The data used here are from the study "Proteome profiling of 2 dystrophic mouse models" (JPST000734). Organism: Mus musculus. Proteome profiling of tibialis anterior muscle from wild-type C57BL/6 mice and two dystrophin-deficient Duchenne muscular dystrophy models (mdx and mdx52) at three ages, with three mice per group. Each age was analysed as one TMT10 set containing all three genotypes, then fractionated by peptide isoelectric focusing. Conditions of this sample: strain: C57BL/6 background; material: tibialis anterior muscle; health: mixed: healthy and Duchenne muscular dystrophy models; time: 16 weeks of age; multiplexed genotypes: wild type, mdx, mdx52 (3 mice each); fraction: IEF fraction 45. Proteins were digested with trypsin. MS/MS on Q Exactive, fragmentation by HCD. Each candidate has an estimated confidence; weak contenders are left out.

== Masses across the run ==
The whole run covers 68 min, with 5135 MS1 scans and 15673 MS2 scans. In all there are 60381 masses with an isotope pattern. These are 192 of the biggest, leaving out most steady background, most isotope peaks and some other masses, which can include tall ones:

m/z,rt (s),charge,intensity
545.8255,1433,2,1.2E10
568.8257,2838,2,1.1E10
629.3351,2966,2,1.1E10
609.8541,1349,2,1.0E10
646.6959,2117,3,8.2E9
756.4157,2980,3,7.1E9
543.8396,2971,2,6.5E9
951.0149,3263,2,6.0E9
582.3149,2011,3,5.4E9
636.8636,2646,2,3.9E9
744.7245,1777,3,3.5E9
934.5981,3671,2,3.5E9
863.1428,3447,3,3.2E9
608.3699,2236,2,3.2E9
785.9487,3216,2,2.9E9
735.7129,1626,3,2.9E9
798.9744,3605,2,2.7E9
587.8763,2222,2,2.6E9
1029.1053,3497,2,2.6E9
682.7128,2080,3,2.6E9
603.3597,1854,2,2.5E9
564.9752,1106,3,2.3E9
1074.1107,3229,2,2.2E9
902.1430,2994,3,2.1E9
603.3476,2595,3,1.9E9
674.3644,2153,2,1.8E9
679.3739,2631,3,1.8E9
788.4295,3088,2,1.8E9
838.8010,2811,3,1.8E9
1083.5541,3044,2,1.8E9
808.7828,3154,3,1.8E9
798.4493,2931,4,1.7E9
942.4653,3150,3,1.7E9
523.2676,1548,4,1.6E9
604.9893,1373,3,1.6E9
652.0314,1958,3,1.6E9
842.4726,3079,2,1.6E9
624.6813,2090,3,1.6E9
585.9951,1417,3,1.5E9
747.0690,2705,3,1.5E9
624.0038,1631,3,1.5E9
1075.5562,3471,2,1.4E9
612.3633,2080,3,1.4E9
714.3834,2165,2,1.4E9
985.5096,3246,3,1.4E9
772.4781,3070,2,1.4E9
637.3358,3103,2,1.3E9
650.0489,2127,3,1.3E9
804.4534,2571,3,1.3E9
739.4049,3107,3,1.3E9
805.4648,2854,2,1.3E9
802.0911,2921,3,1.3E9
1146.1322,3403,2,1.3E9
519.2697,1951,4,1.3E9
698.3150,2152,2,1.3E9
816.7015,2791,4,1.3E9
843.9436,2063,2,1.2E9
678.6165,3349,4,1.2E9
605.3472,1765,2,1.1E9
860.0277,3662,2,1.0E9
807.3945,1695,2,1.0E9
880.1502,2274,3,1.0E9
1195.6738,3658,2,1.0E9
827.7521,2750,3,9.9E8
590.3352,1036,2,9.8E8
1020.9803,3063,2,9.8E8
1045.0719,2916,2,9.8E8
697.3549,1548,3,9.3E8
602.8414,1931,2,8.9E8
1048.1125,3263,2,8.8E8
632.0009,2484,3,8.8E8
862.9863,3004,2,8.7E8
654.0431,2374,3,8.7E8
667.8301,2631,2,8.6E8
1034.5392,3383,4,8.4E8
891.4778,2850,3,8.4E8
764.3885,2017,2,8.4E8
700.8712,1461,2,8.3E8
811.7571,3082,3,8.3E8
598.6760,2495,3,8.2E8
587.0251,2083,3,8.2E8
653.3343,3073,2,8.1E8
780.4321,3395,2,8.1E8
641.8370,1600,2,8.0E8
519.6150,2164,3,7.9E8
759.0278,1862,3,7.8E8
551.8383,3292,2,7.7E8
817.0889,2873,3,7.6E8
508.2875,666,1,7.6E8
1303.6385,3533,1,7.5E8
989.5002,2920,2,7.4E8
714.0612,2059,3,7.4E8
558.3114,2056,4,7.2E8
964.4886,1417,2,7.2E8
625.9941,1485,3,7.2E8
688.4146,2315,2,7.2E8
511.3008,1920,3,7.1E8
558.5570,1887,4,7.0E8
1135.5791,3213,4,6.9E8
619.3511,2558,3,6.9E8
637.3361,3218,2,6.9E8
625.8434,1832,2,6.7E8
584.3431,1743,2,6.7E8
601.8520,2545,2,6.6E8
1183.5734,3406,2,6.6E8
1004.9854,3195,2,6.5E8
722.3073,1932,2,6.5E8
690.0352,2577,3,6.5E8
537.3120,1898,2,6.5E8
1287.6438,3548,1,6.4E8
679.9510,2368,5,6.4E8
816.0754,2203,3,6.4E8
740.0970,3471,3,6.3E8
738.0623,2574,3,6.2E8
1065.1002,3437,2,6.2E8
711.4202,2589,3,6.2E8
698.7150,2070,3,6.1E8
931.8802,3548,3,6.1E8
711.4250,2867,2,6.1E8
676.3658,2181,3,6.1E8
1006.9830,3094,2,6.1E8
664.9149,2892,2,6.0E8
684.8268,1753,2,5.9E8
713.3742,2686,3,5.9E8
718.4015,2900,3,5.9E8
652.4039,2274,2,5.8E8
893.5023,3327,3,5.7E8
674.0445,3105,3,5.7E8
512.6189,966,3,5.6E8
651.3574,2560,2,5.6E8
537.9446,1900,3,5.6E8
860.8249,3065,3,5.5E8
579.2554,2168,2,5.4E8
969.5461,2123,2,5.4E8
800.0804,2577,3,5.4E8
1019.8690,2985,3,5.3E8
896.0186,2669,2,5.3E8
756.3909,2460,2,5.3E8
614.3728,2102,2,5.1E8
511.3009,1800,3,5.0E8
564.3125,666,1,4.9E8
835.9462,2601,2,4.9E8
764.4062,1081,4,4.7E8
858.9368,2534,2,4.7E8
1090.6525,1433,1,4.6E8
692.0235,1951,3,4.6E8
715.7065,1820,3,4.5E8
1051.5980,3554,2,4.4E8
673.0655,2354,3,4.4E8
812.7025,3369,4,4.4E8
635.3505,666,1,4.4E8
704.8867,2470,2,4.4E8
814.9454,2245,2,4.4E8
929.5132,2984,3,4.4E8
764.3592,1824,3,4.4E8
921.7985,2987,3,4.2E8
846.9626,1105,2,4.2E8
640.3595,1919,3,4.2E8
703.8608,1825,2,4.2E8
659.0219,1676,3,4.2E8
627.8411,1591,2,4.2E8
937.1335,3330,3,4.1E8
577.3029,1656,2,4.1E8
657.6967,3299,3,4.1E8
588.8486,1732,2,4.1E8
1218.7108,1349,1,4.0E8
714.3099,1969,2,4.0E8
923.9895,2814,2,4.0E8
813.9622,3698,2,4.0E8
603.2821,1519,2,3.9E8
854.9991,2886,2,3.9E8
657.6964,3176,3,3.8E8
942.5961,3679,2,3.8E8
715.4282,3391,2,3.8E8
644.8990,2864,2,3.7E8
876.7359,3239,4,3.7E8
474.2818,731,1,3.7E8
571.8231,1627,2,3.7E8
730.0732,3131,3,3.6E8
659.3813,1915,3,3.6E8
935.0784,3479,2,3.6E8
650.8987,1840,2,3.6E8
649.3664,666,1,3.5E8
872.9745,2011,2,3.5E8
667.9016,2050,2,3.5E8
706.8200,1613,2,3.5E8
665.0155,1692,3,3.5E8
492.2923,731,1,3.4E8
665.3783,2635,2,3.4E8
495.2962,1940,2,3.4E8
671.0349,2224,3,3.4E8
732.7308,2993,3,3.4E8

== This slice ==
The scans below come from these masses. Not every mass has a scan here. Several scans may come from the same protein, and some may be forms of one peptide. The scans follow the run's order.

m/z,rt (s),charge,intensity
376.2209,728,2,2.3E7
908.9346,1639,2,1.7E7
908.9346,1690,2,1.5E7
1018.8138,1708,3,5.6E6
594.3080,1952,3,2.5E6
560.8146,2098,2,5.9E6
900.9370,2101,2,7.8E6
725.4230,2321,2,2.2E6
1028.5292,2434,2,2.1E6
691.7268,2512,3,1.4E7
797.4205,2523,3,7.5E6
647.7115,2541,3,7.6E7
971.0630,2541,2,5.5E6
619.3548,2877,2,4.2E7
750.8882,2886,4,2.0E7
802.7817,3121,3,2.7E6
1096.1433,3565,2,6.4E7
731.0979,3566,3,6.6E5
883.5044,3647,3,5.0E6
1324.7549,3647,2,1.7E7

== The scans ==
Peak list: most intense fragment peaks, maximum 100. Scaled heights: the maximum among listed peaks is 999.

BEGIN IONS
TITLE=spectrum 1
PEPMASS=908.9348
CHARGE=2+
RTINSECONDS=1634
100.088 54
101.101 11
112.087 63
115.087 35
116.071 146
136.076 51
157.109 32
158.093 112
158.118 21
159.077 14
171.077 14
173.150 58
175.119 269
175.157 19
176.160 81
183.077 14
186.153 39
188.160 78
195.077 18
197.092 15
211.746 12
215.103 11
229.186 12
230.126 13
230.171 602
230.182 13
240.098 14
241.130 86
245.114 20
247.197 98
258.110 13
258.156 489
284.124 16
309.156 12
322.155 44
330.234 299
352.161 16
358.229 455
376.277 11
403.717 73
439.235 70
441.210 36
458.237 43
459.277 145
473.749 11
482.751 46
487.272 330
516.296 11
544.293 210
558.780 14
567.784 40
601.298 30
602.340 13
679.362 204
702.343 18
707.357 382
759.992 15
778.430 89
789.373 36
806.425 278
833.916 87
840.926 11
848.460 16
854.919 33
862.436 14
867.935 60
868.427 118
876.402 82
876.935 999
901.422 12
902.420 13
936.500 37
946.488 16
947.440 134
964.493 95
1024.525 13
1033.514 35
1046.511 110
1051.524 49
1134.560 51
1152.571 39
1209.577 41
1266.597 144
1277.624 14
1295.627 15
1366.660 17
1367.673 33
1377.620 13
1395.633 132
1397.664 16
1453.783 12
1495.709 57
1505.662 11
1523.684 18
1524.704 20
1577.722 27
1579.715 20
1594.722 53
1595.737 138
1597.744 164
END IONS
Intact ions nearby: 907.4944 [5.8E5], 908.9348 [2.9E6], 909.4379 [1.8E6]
Proposed peptide: (tmt)-QEGYVASSTE(me)AEM(ox)R (probable)
From: Titin (Ttn, A2ASS6)
Annotated peaks: 876.935 precursor-CH4SO++, 230.171 tag ion, 258.156 y2-CH4SO+, 358.229 b1+, 707.357 b4+, 487.272 b2+, 330.234 a1+, 806.425 b5+, 175.119 y1+, 544.293 b3+, 679.362 a4+, 459.277 a2+, 1266.597 y12-CH4SO+, 947.440 y9-CH4SO+, 1395.633 y13-CH4SO+, 158.093 y1-NH3+, 1046.511 y10-CH4SO+, 964.493 b7+, 778.430 a5+, 876.402 y8-CH4SO+, 112.087 immonium R-NH3, 1495.709 b12+, 1134.560 b9-H2O+, 136.076 immonium Y, 1051.524 b8+, 322.155 y2+, 458.237 y4-CH4SO+, 1209.577 y11-CH4SO+, 1152.571 b9+, 936.500 a7+, 789.373 y7-CH4SO+, 1033.514 b8-H2O+, 157.109 y1-H2O+, 601.298 y5-CH4SO+, 702.343 y6-CH4SO+, 1366.660 b11+, 946.488 b7-H2O+, 1295.627 b10+, 1277.624 b10-H2O+, 516.296 a3+

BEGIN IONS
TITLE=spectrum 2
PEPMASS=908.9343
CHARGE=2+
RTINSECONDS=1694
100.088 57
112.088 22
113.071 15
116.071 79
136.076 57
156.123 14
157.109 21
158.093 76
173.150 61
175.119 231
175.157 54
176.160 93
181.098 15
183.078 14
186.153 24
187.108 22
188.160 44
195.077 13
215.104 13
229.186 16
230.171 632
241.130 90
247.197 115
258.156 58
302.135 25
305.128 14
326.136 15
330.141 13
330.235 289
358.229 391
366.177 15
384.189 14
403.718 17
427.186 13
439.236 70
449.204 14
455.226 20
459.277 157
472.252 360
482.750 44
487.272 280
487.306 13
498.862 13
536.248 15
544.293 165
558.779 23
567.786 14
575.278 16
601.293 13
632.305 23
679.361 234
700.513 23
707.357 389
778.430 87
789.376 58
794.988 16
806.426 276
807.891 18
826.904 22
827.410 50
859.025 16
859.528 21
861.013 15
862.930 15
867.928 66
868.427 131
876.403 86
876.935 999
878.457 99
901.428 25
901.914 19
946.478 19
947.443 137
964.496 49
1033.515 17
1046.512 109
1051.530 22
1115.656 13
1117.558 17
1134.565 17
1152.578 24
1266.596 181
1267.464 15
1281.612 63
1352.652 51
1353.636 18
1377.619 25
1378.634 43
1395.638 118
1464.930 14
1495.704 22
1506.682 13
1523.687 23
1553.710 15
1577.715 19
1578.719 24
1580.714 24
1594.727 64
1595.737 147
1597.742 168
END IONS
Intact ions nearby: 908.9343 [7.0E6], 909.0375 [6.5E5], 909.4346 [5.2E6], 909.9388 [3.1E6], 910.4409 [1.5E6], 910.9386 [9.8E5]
Same precursor as scan 1. A modification may sit on another residue here, which would move the fragments between the two sites. Shared peaks include scan 1's b3+, b4+, b5+, b7+, b8+, b9+, b12+ and y1+.
Proposed peptide: (tmt)-QEGYVASSTEAE(me)M(ox)R (probable)
From: Titin (Ttn, A2ASS6)
Annotated peaks: 876.935 precursor-CH4SO++, 230.171 tag ion, 358.229 b1+, 707.357 b4+, 472.252 y4-CH4SO+, 330.235 a1+, 487.272 b2+, 806.426 b5+, 679.361 a4+, 175.119 y1+, 1266.596 y12-CH4SO+, 544.293 b3+, 459.277 a2+, 947.443 y9-CH4SO+, 1395.638 y13-CH4SO+, 1046.512 y10-CH4SO+, 778.430 a5+, 876.403 y8-CH4SO+, 158.093 y1-NH3+, 1281.612 b10+, 258.156 y2-CH4SO+, 789.376 y7-CH4SO+, 136.076 immonium Y, 1352.652 b11+, 964.496 b7+, 302.135 internal TEA, 1152.578 b9+, 112.088 immonium R-NH3, 1051.530 b8+, 1495.704 b12+, 157.109 y1-H2O+, 946.478 b7-H2O+, 1134.565 b9-H2O+, 1033.515 b8-H2O+, 536.248 y4+, 305.128 y2-NH3+, 449.204 internal EGYV, 601.293 y5-CH4SO+, 427.186 y7++

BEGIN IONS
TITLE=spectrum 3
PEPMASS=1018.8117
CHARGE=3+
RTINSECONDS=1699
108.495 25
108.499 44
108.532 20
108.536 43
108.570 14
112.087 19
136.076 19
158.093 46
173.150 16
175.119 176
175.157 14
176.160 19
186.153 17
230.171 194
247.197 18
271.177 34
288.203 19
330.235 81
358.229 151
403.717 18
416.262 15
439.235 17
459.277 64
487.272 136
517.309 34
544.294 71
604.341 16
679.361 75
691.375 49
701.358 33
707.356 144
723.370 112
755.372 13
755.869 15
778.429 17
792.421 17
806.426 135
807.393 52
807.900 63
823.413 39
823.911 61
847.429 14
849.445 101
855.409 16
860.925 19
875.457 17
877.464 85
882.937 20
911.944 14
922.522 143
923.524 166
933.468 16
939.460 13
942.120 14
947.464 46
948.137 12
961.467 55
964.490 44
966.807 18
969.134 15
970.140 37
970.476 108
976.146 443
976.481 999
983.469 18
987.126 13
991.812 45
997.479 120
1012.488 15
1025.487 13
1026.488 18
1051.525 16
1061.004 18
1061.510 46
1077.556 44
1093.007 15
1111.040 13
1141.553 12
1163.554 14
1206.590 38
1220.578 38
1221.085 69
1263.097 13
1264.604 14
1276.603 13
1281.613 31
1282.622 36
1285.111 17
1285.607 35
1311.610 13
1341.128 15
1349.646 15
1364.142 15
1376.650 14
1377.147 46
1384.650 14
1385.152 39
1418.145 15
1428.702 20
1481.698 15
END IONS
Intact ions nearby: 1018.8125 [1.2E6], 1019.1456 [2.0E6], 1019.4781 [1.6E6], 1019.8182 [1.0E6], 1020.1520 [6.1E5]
Relative to scan 1, this peptide measures about 1237.56 Da heavier. Recurring here: scan 1's b1+, b2+, b3+, b4+, b5+, b7+, b8+ and y1+.
Proposed peptide: (tmt)-QEGYVASSTEAEM(ox)RETTM(ox)TSSTQIR (secure)
From: Titin (Ttn, A2ASS6)
Annotated peaks: 230.171 tag ion, 175.119 y1+, 358.229 b1+, 707.356 b4+, 487.272 b2+, 806.426 b5+, 997.479 precursor-CH4SO+++, 877.464 b6+, 330.235 a1+, 679.361 a4+, 544.294 b3+, 459.277 a2+, 691.375 y6+, 947.464 b7-NH3+, 158.093 y1-NH3+, 1077.556 y10-CH4SO+, 964.490 b7+, 1206.590 y11-CH4SO+, 1282.622 b10+ iso1, 517.309 y4+, 271.177 y2-NH3+, 1281.613 b10+, 112.087 immonium R-NH3, 288.203 y2+, 136.076 immonium Y, 778.429 a5+, 792.421 y7+, 875.457 y8-CH4SO+, 1051.525 b8+, 604.341 y5+, 1481.698 b12+, 416.262 y3+, 939.460 y8+, 1141.553 y10+

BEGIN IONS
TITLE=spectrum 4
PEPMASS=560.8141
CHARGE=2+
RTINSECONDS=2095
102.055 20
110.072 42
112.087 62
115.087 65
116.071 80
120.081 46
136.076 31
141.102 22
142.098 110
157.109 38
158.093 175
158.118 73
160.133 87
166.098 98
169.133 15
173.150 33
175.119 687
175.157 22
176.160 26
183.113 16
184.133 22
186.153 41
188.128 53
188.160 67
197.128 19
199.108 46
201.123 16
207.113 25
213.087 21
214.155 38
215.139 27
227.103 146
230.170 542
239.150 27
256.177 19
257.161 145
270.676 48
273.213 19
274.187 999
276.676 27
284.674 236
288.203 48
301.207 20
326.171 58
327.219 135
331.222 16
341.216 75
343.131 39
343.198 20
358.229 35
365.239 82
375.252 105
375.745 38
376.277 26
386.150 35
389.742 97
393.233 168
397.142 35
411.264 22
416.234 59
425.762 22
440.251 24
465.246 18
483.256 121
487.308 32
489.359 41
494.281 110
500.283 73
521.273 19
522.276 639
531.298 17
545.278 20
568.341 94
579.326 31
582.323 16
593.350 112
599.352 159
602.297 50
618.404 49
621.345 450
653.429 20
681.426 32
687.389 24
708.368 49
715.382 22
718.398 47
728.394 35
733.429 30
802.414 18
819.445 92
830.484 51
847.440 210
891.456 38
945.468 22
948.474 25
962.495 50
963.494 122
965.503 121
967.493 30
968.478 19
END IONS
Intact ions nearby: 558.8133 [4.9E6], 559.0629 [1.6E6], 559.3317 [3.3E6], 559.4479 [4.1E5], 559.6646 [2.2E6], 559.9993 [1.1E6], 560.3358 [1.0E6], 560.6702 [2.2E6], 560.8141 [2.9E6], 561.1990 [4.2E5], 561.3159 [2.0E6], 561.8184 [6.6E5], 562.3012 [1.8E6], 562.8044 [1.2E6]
Proposed peptide: (tmt)-YEVPEVR (secure)
From: a variant or close relative of Titin (Ttn, A2ASS6)
Annotated peaks: 274.187 y2+, 175.119 y1+, 522.276 b2+, 230.170 tag ion, 621.345 b3+, 847.440 b5+, 158.093 y1-NH3+, 393.233 b1+, 599.352 y5+, 227.103 internal PE, 257.161 y2-NH3+, 483.256 y4-NH3+, 593.350 a3+, 494.281 a2+, 819.445 a5+, 365.239 a1+, 500.283 y4+, 112.087 immonium R-NH3, 326.171 internal EVP, 718.398 b4+, 199.108 internal PE-CO, 157.109 y1-H2O+, 728.394 y6+, 136.076 immonium Y, 102.055 immonium E, 197.128 internal VP, 256.177 y2-H2O+, 582.323 y5-NH3+, 169.133 internal VP-CO

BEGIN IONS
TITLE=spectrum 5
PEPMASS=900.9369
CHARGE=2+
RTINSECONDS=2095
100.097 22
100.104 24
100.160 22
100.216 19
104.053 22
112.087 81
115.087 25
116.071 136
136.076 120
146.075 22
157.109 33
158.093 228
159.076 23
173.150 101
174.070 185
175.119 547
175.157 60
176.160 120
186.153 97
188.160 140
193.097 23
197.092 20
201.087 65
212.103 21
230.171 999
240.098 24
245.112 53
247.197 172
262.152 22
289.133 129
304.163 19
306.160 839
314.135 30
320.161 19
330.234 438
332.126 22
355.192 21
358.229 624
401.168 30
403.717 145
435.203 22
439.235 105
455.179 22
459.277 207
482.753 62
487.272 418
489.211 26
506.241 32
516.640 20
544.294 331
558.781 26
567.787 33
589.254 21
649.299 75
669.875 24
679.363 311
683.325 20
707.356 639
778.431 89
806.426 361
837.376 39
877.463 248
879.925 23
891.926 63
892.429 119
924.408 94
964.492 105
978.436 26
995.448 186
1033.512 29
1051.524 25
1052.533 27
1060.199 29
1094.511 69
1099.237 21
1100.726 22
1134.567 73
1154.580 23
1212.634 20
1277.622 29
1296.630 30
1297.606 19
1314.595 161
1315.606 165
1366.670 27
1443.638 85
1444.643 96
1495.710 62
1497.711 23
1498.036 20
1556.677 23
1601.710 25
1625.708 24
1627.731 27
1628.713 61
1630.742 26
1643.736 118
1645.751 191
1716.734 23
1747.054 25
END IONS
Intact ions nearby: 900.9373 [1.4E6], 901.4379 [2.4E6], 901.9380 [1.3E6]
Relative to scan 2, the neutral mass is about 15.99 Da lighter. The peaks in common include that scan's b2+, b3+, b4+, b5+, b7+, b8+, b12+ and y1+.
Proposed peptide: (tmt)-QEGYVASSTE(me)AEMR (probable)
From: Titin (Ttn, A2ASS6)
Annotated peaks: 230.171 tag ion, 306.160 y2+, 707.356 b4+, 358.229 b1+, 175.119 y1+, 330.234 a1+, 487.272 b2+, 806.426 b5+, 544.294 b3+, 679.363 a4+, 877.463 b6+, 158.093 y1-NH3+, 459.277 a2+, 995.448 y9+, 1315.606 y12+ iso1, 1314.595 y12+, 289.133 y2-NH3+, 136.076 immonium Y, 892.429 precursor-NH3++, 964.492 b7+, 1444.643 y13+ iso1, 924.408 y8+, 778.431 a5+, 1443.638 y13+, 112.087 immonium R-NH3, 649.299 y5+, 1134.567 b9-H2O+, 1094.511 y10+, 201.087 internal AE, 891.926 precursor-H2O++, 1495.710 b12+, 245.112 internal TE(me), 837.376 y7+, 157.109 y1-H2O+, 506.241 y4+, 1033.512 b8-H2O+, 1277.622 b10-H2O+, 1052.533 b8+ iso1, 1366.670 b11+, 489.211 y4-NH3+, 1051.524 b8+, 159.076 internal AS, 104.053 immonium M, 435.203 y3+, 332.126 internal AEM, 320.161 internal GYV

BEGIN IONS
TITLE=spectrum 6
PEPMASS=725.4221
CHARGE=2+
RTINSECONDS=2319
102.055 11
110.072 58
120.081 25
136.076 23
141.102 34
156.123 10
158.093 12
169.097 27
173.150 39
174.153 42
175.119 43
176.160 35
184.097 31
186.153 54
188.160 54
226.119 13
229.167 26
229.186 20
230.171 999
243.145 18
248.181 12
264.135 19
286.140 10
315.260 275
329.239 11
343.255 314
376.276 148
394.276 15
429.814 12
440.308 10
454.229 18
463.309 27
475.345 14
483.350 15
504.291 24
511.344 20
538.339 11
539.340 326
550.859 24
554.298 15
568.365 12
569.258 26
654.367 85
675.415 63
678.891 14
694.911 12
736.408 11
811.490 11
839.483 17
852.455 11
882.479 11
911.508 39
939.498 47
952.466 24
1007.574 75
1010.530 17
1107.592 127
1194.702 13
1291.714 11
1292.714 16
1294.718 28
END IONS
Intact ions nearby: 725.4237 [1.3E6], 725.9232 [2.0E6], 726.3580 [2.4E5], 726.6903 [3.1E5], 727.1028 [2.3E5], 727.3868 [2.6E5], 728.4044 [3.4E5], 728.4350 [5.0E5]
Proposed peptide: (tmt)-LPAGK(succ)DYK(tmt) (probable)
From: Titin (Ttn, A2ASS6)
Annotated peaks: 230.171 tag ion, 539.340 y2+, 343.255 b1+, 315.260 a1+, 376.276 y1+, 1107.592 y7+, 654.367 y3+, 939.498 y5+, 911.508 b6+, 141.102 internal PA-CO, 169.097 internal PA, 569.258 internal PAGK(succ)D, 136.076 immonium Y, 511.344 b3+, 454.229 internal PAGK(succ), 1010.530 y6+, 554.298 y7++, 483.350 a3+, 226.119 internal PAG, 568.365 b4+, 882.479 y4+, 440.308 b2+, 286.140 internal GK(succ)

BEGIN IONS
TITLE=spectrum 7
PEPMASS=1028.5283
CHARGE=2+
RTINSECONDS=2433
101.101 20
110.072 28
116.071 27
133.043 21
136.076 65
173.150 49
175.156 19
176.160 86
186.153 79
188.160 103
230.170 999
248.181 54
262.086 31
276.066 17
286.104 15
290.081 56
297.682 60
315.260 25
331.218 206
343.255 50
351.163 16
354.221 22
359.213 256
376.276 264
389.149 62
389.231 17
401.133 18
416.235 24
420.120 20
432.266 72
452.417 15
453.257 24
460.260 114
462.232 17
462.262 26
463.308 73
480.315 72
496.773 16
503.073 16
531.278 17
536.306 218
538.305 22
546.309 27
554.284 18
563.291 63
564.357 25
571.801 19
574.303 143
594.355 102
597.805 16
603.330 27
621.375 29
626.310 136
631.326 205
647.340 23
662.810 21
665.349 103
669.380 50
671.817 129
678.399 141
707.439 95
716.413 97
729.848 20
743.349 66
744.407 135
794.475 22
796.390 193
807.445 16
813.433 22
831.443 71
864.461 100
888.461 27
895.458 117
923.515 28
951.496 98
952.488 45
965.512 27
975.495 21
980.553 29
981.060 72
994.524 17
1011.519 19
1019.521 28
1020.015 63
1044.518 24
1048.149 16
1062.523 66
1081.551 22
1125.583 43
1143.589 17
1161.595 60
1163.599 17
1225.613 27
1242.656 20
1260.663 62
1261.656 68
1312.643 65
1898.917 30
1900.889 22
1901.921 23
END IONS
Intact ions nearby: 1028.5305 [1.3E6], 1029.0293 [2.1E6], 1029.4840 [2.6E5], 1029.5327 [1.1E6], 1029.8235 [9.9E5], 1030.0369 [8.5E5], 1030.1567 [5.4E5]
Proposed peptide: (tmt)-ETNGLSGSSVVMEC(cam)K(tmt) (secure)
From: Titin (Ttn, A2ASS6)
Annotated peaks: 230.170 tag ion, 376.276 y1+, 359.213 b1+, 536.306 y2+, 331.218 a1+, 631.326 b4+, 796.390 y4+, 574.303 b3+, 744.407 b5+, 895.458 y5+, 460.260 b2+, 665.349 y3+, 716.413 a5+, 432.266 a2+, 831.443 b6+, 1261.656 b11+ iso1, 1062.523 b9+, 1312.643 y10+, 1020.015 precursor-NH3++, 1260.663 b11+, 1161.595 b10+, 290.081 internal EC(cam), 262.086 internal EC(cam)-CO, 1019.521 precursor-H2O++, 1225.613 y9+, 888.461 b7+, 603.330 a4+, 546.309 a3+, 1044.518 b9-H2O+, 647.340 y3-H2O+, 813.433 b6-H2O+, 1081.551 y7+, 975.495 b8+, 133.043 immonium C(cam), 1242.656 b11-H2O+, 994.524 y6+, 1143.589 b10-H2O+

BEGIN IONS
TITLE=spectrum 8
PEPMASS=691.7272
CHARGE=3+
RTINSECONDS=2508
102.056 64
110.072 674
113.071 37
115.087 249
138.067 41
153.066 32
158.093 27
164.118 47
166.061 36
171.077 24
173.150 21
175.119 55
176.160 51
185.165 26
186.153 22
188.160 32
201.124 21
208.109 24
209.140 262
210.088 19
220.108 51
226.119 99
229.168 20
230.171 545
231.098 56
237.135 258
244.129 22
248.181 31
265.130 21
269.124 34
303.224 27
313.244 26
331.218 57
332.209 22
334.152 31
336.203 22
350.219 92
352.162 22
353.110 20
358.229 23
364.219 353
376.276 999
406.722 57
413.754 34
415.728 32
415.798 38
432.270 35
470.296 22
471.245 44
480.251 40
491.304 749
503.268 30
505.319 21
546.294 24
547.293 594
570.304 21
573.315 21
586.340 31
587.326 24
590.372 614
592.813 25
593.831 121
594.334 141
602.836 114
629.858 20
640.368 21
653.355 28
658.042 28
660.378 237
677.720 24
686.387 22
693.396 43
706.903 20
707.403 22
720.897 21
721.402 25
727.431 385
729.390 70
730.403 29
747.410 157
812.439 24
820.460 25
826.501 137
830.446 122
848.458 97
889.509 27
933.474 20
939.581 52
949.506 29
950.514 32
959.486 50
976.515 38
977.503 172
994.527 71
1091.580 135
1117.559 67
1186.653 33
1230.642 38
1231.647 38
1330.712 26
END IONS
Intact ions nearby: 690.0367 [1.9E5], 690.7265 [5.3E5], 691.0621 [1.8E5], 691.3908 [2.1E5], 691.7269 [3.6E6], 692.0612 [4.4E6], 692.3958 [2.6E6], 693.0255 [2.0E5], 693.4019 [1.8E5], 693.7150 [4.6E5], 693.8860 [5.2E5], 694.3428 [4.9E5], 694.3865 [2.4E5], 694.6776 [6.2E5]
Proposed peptide: (tmt)-TTDISTERLVHVDK(tmt) as its M+1 isotope (probable)
From: Titin (Ttn, A2ASS6)
Annotated peaks: 376.276 y1+, 491.304 y2+, 110.072 immonium H, 590.372 y3+, 547.293 b3+, 230.171 tag ion, 727.431 y4+, 364.219 y4++, 209.140 internal VH-CO, 237.135 internal VH, 660.378 b4+, 977.503 b7+, 747.410 b5+, 826.501 y5+, 830.446 b6-H2O+, 848.458 b6+, 350.219 internal LVH, 102.056 immonium E, 331.218 b1+, 231.098 internal TE, 939.581 y6+, 959.486 b7-H2O+, 432.270 b2+, 413.754 y5++, 950.514 a7+ iso1, 949.506 a7+, 303.224 a1+, 820.460 a6+, 352.162 internal HVD, 336.203 internal VHV, 707.403 y10++ iso1, 470.296 y6++, 201.124 internal IS, 706.903 y10++

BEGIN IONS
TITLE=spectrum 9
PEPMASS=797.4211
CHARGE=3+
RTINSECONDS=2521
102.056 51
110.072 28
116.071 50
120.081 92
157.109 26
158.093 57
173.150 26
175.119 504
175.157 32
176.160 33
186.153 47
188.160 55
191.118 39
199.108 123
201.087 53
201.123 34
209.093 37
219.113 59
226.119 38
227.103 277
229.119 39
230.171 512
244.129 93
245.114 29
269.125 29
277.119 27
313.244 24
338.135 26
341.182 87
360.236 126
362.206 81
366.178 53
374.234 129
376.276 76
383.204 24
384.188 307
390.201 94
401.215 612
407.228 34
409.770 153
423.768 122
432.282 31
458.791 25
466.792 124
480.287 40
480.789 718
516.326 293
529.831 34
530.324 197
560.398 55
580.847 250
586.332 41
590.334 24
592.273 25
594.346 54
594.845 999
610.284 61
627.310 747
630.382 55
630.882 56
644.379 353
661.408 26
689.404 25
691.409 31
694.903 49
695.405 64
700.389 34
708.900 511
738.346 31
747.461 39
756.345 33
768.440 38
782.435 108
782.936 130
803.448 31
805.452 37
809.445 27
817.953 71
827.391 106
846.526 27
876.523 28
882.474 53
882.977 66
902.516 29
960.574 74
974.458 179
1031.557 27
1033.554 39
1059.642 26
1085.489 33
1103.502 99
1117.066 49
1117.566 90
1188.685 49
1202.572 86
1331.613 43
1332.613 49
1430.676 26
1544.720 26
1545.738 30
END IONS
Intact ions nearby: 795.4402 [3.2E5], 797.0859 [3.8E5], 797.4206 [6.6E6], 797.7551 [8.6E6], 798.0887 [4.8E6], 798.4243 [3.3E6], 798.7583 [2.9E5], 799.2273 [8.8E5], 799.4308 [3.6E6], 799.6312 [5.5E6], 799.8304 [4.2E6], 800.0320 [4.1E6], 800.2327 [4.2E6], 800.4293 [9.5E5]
Proposed peptide: (tmt)-C(cam)K(tmt)VNVEVEFAEPEPER (secure)
From: Titin (Ttn, A2ASS6)
Annotated peaks: 594.845 b6++, 627.310 y5+, 480.789 b4++, 401.215 y3+, 230.171 tag ion, 708.900 b8++, 175.119 y1+, 644.379 b7++, 384.188 y3-NH3+, 227.103 internal EP, 530.324 b5++, 974.458 y8+, 782.936 b9++ iso1, 374.234 b2++, 199.108 internal EP-CO, 423.768 b3++, 782.435 b9++, 827.391 y7+, 1103.502 y9+, 390.201 b1+, 120.081 immonium F, 1202.572 y10+, 362.206 a1+, 960.574 b4+, 817.953 b10++, 882.977 b11++ iso1, 610.284 y5-NH3+, 219.113 internal FA, 158.093 y1-NH3+, 201.087 internal AE, 882.474 b11++, 102.056 immonium E, 1188.685 b6+, 1332.613 y11+ iso1, 1331.613 y11+, 586.332 b6-NH3++, 191.118 internal FA-CO, 747.461 b2+, 229.119 internal VE, 209.093 internal EP-H2O, 201.123 internal VE-CO, 700.389 b8-NH3++, 1085.489 y9-H2O+, 738.346 y6-H2O+, 809.445 b10-NH3++, 277.119 internal EF, 846.526 b3+, 1430.676 y12+, 1544.720 y13+, 157.109 y1-H2O+, 1059.642 b5+, 383.204 y3-H2O+

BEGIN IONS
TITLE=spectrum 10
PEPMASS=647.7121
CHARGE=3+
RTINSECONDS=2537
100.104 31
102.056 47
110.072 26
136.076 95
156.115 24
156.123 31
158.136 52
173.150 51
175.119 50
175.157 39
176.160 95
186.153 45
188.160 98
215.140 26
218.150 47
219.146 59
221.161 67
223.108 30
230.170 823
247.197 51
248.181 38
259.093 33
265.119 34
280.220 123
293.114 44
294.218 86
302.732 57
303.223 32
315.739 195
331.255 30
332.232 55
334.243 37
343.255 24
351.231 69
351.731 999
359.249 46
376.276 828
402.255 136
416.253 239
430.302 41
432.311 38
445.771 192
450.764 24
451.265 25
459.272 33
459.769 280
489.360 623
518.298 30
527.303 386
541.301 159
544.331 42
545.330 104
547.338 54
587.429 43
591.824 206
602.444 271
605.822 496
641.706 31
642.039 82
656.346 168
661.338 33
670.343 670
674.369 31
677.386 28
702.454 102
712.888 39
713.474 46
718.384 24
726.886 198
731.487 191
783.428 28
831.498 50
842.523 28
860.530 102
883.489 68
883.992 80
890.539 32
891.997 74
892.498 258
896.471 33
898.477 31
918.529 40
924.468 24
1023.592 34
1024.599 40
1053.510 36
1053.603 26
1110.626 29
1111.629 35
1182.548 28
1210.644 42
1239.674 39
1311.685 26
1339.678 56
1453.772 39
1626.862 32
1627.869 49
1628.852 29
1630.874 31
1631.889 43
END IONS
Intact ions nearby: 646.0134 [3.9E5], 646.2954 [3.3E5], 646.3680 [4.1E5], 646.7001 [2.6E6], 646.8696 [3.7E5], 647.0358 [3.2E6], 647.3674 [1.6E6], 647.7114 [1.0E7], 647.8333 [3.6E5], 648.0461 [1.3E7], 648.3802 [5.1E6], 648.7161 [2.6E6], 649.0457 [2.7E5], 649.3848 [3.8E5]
Proposed peptide: (tmt)-K(tmt)DESYEELLK(tmt) (secure)
From: Titin (Ttn, A2ASS6)
Annotated peaks: 351.731 b2++, 376.276 y1+, 230.170 tag ion, 670.343 b7++, 489.360 y2+, 605.822 b6++, 459.769 b4++, 602.444 y3+, 416.253 b3++, 726.886 b8++, 731.487 y4+, 541.301 b5++, 860.530 y5+, 702.454 b2+, 136.076 immonium Y, 294.218 b1++, 642.039 precursor-NH3+++, 1339.678 b7+, 831.498 b3+, 102.056 immonium E, 713.474 y4-H2O+, 359.249 y1-NH3+, 293.114 internal YE, 587.429 b1+, 1210.644 b6+, 1024.599 y6+ iso1, 918.529 b4+, 1239.674 y8+, 1111.629 y7+ iso1, 1023.592 y6+, 265.119 internal YE-CO, 661.338 b7-H2O++, 259.093 internal EE, 890.539 a4+, 641.706 precursor-H2O+++, 1110.626 y7+, 783.428 b9++, 842.523 y5-H2O+, 1311.685 a7+, 451.265 b4-H2O++ iso1, 450.764 b4-H2O++

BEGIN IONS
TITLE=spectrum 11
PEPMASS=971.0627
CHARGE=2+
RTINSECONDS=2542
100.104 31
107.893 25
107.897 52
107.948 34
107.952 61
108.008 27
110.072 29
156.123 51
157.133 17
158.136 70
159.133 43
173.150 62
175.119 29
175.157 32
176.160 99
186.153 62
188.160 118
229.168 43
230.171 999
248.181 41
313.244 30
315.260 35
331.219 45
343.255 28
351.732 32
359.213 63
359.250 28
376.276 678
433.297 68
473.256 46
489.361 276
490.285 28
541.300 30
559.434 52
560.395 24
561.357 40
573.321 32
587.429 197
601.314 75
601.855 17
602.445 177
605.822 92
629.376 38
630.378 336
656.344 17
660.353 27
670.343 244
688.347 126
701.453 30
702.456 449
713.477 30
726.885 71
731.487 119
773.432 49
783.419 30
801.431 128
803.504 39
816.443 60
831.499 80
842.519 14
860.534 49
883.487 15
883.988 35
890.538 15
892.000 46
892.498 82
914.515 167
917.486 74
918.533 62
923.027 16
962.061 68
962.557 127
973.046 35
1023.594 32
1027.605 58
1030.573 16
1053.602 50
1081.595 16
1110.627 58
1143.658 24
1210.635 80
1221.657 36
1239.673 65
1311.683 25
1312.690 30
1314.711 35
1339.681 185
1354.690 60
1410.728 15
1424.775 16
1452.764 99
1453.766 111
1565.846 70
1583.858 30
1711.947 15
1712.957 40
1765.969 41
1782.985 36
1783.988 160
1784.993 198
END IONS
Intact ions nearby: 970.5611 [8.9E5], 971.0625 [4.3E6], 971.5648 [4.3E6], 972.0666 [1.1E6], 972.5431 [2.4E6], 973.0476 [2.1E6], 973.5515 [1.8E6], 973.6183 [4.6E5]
The same neutral mass as scan 10, in a different charge state and at about the same time. Recurring here: that scan's y1+, y2+, y3+, y4+, y5+, y6+, y7+ and y8+.
Proposed peptide: (tmt)-K(tmt)DESYEELLK(tmt) (secure)
From: Titin (Ttn, A2ASS6)
Annotated peaks: 230.171 tag ion, 376.276 y1+, 702.456 b2+, 489.361 y2+, 670.343 b7++, 587.429 b1+, 1339.681 b7+, 602.445 y3+, 962.557 precursor-NH3++, 731.487 y4+, 1453.766 b8+ iso1, 1452.764 b8+, 605.822 b6++, 1210.635 b6+, 831.499 b3+, 726.885 b8++, 1565.846 b9+, 962.061 precursor-H2O++, 1239.673 y8+, 918.533 b4+, 1354.690 y9+, 1110.627 y7+, 559.434 a1+, 1053.602 a5+, 860.534 y5+, 803.504 a3+, 1221.657 y8-H2O+, 1023.594 y6+, 713.477 y4-H2O+, 1312.690 a7+ iso1, 541.300 b5++, 359.250 y1-NH3+, 1311.683 a7+, 1424.775 a8+, 1081.595 b5+, 890.538 a4+, 842.519 y5-H2O+

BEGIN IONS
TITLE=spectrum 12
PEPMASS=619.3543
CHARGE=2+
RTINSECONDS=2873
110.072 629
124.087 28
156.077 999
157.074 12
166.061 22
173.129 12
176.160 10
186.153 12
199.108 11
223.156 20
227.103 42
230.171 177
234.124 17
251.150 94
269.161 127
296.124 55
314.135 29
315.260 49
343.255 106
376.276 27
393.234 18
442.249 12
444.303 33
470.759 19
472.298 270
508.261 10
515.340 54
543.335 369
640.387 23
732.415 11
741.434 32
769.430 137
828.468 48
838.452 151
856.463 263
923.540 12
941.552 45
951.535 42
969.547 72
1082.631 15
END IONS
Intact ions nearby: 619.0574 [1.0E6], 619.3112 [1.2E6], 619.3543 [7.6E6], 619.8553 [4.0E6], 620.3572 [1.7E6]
Proposed peptide: (tmt)-LEAPESILH (secure)
From: Titin (Ttn, A2ASS6)
Annotated peaks: 156.077 y1+, 110.072 immonium H, 543.335 b3+, 472.298 b2+, 856.463 b6+, 230.171 tag ion, 838.452 b6-H2O+, 769.430 b5+, 269.161 y2+, 343.255 b1+, 251.150 y2-H2O+, 969.547 b7+, 296.124 internal PES-H2O, 515.340 a3+, 315.260 a1+, 828.468 a6+, 941.552 a7+, 951.535 b7-H2O+, 227.103 internal PE, 444.303 a2+, 741.434 a5+, 314.135 internal PES, 640.387 b4+, 1082.631 b8+, 199.108 internal PE-CO

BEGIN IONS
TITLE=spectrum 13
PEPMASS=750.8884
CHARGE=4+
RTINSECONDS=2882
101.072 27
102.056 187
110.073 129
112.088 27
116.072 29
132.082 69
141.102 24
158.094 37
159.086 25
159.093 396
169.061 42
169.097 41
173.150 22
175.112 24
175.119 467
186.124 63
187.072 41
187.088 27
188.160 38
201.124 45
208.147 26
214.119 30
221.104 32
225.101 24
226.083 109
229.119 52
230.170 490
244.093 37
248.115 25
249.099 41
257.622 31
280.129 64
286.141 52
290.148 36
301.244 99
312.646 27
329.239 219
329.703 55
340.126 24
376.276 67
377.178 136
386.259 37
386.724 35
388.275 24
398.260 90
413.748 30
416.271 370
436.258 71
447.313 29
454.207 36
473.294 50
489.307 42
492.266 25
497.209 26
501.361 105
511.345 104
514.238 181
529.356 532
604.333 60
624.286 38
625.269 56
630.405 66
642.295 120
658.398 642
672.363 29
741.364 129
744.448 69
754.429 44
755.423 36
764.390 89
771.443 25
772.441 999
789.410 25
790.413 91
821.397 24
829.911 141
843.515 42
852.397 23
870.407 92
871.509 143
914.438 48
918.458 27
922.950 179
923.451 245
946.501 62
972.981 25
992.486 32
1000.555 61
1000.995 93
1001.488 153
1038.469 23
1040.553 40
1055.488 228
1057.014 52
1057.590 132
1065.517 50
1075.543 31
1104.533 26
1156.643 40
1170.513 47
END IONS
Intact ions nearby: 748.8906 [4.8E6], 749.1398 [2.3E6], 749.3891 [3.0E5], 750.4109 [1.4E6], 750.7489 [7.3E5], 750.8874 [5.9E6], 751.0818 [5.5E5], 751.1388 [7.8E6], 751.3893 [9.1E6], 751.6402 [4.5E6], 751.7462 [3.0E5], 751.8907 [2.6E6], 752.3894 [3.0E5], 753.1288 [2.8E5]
Proposed peptide: (tmt)-VSLENVEGVWMK(tmt)DGQEVQHSDR (secure)
From: Titin (Ttn, A2ASS6)
Annotated peaks: 772.441 b5+, 658.398 b4+, 529.356 b3+, 230.170 tag ion, 175.119 y1+, 159.093 immonium W, 416.271 b2+, 923.451 y13++ iso1, 1055.488 y9+, 329.239 b1+, 102.056 immonium E, 514.238 y4+, 922.950 y13++, 1001.488 y15++ iso1, 871.509 b6+, 829.911 y12++, 377.178 y3+, 110.073 immonium H, 741.364 y6+, 642.295 y5+, 226.083 internal EN-H2O, 501.361 a3+, 511.345 b3-H2O+, 301.244 a1+, 1000.995 y15++, 870.407 y7+, 790.413 internal WMK(tmt)D, 398.260 b2-H2O+, 764.390 y11++, 744.448 a5+, 630.405 a4+, 186.124 internal NV-CO, 1000.555 b7+, 604.333 internal MK(tmt)D, 625.269 y5-NH3+, 286.141 internal VEG, 229.119 internal VE, 473.294 internal K(tmt)D, 1065.517 y16++, 914.438 y13-NH3++, 1170.513 y10+, 201.124 internal SL, 754.429 b5-H2O+, 169.061 internal EG-H2O, 843.515 a6+, 489.307 internal MK(tmt), 187.072 internal EG, 1156.643 b9+, 1040.553 b8-NH3+, 624.286 y5-H2O+, 244.093 internal EN, 158.094 y1-NH3+, 290.148 y2+, 992.486 y15-NH3++, 257.622 y4++, 214.119 internal NV, 112.088 immonium R-NH3, 101.072 immonium Q, 312.646 y5-H2O++, 497.209 y4-NH3+, 388.275 a2+, 225.101 internal HS, 821.397 y12-NH3++, 340.126 internal HSD, 852.397 y7-H2O+, 1038.469 y9-NH3+

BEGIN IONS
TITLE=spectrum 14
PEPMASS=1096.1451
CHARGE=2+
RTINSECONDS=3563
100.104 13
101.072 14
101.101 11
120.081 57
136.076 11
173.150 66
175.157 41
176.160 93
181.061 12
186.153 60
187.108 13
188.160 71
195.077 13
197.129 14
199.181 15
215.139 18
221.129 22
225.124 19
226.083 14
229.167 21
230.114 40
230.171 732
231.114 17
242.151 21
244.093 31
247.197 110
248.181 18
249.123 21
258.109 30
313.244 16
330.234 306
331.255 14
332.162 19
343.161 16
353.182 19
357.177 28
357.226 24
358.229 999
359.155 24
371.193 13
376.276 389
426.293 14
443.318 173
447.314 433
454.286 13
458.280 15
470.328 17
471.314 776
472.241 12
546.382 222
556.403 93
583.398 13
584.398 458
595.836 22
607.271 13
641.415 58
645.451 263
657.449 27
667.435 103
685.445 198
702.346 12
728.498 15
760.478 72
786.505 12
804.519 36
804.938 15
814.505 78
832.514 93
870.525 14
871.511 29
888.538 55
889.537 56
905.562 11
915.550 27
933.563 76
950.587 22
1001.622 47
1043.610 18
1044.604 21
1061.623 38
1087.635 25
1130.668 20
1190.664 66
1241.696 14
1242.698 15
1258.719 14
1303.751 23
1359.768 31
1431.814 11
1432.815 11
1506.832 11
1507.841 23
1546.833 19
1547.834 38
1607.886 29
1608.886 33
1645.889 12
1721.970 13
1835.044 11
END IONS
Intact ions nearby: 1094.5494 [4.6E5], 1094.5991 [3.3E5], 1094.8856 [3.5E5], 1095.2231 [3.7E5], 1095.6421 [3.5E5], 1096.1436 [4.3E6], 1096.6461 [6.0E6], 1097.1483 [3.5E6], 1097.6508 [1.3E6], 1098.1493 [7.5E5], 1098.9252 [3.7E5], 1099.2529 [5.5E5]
Proposed peptide: (tmt)-QLITFTQELQDVVAK(tmt) (secure)
From: Titin (Ttn, A2ASS6)
Annotated peaks: 358.229 b1+, 471.314 b2+, 230.171 tag ion, 584.398 b3+, 447.314 y2+, 376.276 y1+, 330.234 a1+, 645.451 y4+, 546.382 y3+, 685.445 b4+, 443.318 a2+, 667.435 b4-H2O+, 832.514 b5+, 556.403 a3+, 814.505 b5-H2O+, 933.563 b6+, 760.478 y5+, 1190.664 b8+, 120.081 immonium F, 889.537 y6+ iso1, 888.538 y6+, 1001.622 y7+, 230.114 internal TQ, 1061.623 b7+, 804.519 a5+, 1608.886 y12+ iso1, 244.093 internal QD, 1359.768 y10+, 258.109 internal QE, 871.511 y6-NH3+, 1607.886 y12+, 357.177 internal LQD, 915.550 b6-H2O+, 657.449 a4+, 1087.635 precursor-NH3++, 359.155 internal TQE, 1303.751 b9+, 221.129 internal TF-CO, 1044.604 b7-H2O+ iso1, 242.151 internal LQ, 249.123 internal TF, 1130.668 y8+, 1546.833 b11+, 353.182 internal QEL-H2O, 1043.610 b7-H2O+, 215.139 internal IT, 231.114 internal TF-H2O, 343.161 internal QDV, 1242.698 y9-NH3+ iso1, 1258.719 y9+, 101.072 immonium Q, 1241.696 y9-NH3+, 197.129 internal IT-H2O, 870.525 y6-H2O+, 371.193 internal QEL, 454.286 b2-NH3+, 472.241 internal TQEL, 1645.889 b12+, 1506.832 y11+, 1432.815 b10+ iso1, 905.562 a6+, 1431.814 b10+

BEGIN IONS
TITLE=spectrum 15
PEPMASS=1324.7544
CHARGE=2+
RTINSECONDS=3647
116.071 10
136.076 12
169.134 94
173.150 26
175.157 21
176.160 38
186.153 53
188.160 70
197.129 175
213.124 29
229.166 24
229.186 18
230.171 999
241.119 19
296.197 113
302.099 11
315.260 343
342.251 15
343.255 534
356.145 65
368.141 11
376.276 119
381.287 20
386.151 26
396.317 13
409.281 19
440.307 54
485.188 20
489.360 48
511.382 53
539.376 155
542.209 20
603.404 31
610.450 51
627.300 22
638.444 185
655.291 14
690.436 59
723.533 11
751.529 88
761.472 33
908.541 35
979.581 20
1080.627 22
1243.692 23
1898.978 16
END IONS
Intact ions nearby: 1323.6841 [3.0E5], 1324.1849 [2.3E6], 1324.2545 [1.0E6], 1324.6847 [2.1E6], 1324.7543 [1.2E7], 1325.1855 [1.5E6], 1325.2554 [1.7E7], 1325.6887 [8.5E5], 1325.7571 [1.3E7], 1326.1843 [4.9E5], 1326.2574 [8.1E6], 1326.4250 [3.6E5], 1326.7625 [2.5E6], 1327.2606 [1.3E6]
Proposed peptide: (tmt)-IPVVLPEDE(me)GIYTAFASNIK(tmt) (uncertain); or (tmt)-IPVVLPE(me)DEGIYTAFASNIK(tmt) (uncertain); or (tmt)-IPVVLPED(me)EGIYTAFASNIK(tmt) (outside chance)
The fragments leave the site open.
From: Titin (Ttn, A2ASS6)
Annotated peaks (first sequence): 230.171 tag ion, 343.255 b1+, 315.260 a1+, 638.444 b4+, 197.129 internal PV, 539.376 b3+, 376.276 y1+, 296.197 internal PVV, 169.134 internal PV-CO, 751.529 b5+, 690.436 y4+, 440.307 b2+, 511.382 a3+, 610.450 a4+, 489.360 y2+, 908.541 y6+, 761.472 y5+, 603.404 y3+, 1243.692 y9+, 1080.627 y8+, 485.188 internal PEDE(me), 542.209 internal PEDE(me)G, 979.581 y7+, 409.281 internal PVVL, 655.291 internal PEDE(me)GI, 136.076 immonium Y, 723.533 a5+

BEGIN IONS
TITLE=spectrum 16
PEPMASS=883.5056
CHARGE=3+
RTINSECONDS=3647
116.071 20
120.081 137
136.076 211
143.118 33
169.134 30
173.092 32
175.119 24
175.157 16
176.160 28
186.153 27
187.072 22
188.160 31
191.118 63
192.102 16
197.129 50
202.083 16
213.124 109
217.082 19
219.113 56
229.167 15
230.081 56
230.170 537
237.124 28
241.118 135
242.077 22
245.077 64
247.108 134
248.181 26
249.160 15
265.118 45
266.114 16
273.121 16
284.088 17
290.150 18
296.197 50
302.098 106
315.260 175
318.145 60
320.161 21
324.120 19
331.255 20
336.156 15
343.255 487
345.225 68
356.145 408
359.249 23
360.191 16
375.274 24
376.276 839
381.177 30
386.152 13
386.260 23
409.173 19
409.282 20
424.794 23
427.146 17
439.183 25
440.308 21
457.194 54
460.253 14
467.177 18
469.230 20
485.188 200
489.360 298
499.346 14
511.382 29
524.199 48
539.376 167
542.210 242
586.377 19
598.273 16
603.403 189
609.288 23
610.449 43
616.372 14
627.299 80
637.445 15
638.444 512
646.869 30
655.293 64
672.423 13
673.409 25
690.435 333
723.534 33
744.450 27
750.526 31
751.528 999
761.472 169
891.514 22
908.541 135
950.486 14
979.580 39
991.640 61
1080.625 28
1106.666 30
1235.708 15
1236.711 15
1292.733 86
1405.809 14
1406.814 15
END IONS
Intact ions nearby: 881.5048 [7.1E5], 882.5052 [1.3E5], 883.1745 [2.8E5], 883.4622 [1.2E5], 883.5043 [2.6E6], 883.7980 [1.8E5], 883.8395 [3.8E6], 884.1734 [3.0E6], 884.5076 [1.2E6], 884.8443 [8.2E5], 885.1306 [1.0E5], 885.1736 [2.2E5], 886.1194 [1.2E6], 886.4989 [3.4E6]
Proposed peptide: (tmt)-IPVVLPE(me)DEGIYTAFASNIK(tmt) (probable)
From: Titin (Ttn, A2ASS6)
Annotated peaks: 751.528 b5+, 376.276 y1+, 230.170 tag ion, 638.444 b4+, 343.255 b1+, 356.145 internal PE(me)D, 690.435 y4+, 489.360 y2+, 542.210 internal PE(me)DEG, 136.076 immonium Y, 485.188 internal PE(me)DE, 603.403 y3+, 315.260 a1+, 761.472 y5+, 539.376 b3+, 120.081 immonium F, 908.541 y6+, 241.118 internal PE(me), 247.108 internal YT-H2O, 213.124 internal PE(me)-CO, 302.098 internal DEG, 1292.733 b10+, 655.293 internal PE(me)DEGI, 245.077 internal DE, 191.118 internal AF-CO, 991.640 b7+, 318.145 internal YTA-H2O, 219.113 internal AF, 296.197 internal PVV, 197.129 internal PV, 265.118 internal YT, 610.449 a4+, 979.580 y7+, 723.534 a5+, 173.092 internal TA, 169.134 internal PV-CO, 1106.666 b8+, 511.382 a3+, 237.124 internal YT-CO, 1080.625 y8+, 744.450 y5-NH3+, 673.409 y4-NH3+, 359.249 y1-NH3+, 891.514 y6-NH3+, 187.072 internal EG, 440.308 b2+, 320.161 internal TAF, 409.282 internal PVVL, 469.230 internal LPE(me)D, 217.082 internal DE-CO, 586.377 y3-NH3+, 290.150 internal AFA, 284.088 internal DEG-H2O, 273.121 internal ASN, 202.083 internal SN, 1236.711 b9+ iso1, 336.156 internal YTA, 1406.814 b11+ iso1, 1235.708 b9+, 1405.809 b11+, 672.423 y4-H2O+

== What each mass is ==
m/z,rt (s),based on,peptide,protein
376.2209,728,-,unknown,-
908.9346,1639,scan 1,(tmt)-QEGYVASSTE(me)AEM(ox)R,Ttn
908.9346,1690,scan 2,(tmt)-QEGYVASSTEAE(me)M(ox)R,Ttn
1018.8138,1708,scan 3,(tmt)-QEGYVASSTEAEM(ox)RETTM(ox)TSSTQIR,Ttn
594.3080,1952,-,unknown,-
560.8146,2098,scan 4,(tmt)-YEVPEVR,a variant or close relative of Ttn
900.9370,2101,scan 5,(tmt)-QEGYVASSTE(me)AEMR,Ttn
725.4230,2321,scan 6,(tmt)-LPAGK(succ)DYK(tmt),Ttn
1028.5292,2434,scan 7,(tmt)-ETNGLSGSSVVMEC(cam)K(tmt),Ttn
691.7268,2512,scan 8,(tmt)-TTDISTERLVHVDK(tmt) as its M+1 isotope,Ttn
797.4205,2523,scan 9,(tmt)-C(cam)K(tmt)VNVEVEFAEPEPER,Ttn
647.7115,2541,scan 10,(tmt)-K(tmt)DESYEELLK(tmt),Ttn
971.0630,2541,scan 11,(tmt)-K(tmt)DESYEELLK(tmt),Ttn
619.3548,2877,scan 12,(tmt)-LEAPESILH,Ttn
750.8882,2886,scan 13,(tmt)-VSLENVEGVWMK(tmt)DGQEVQHSDR,Ttn
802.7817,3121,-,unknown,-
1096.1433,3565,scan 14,(tmt)-QLITFTQELQDVVAK(tmt),Ttn
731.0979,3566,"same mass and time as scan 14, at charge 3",(tmt)-QLITFTQELQDVVAK(tmt),Ttn
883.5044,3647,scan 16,(tmt)-IPVVLPE(me)DEGIYTAFASNIK(tmt),Ttn
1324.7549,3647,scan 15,(tmt)-IPVVLPEDE(me)GIYTAFASNIK(tmt) (site uncertain),Ttn

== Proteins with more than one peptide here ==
- Scans 1, 2, 3, 4, 5, 6, 7, 8, 9, 10, 11, 12, 13, 14, 15 and 16: 12 peptides of Titin (Ttn, A2ASS6) or of its close relatives.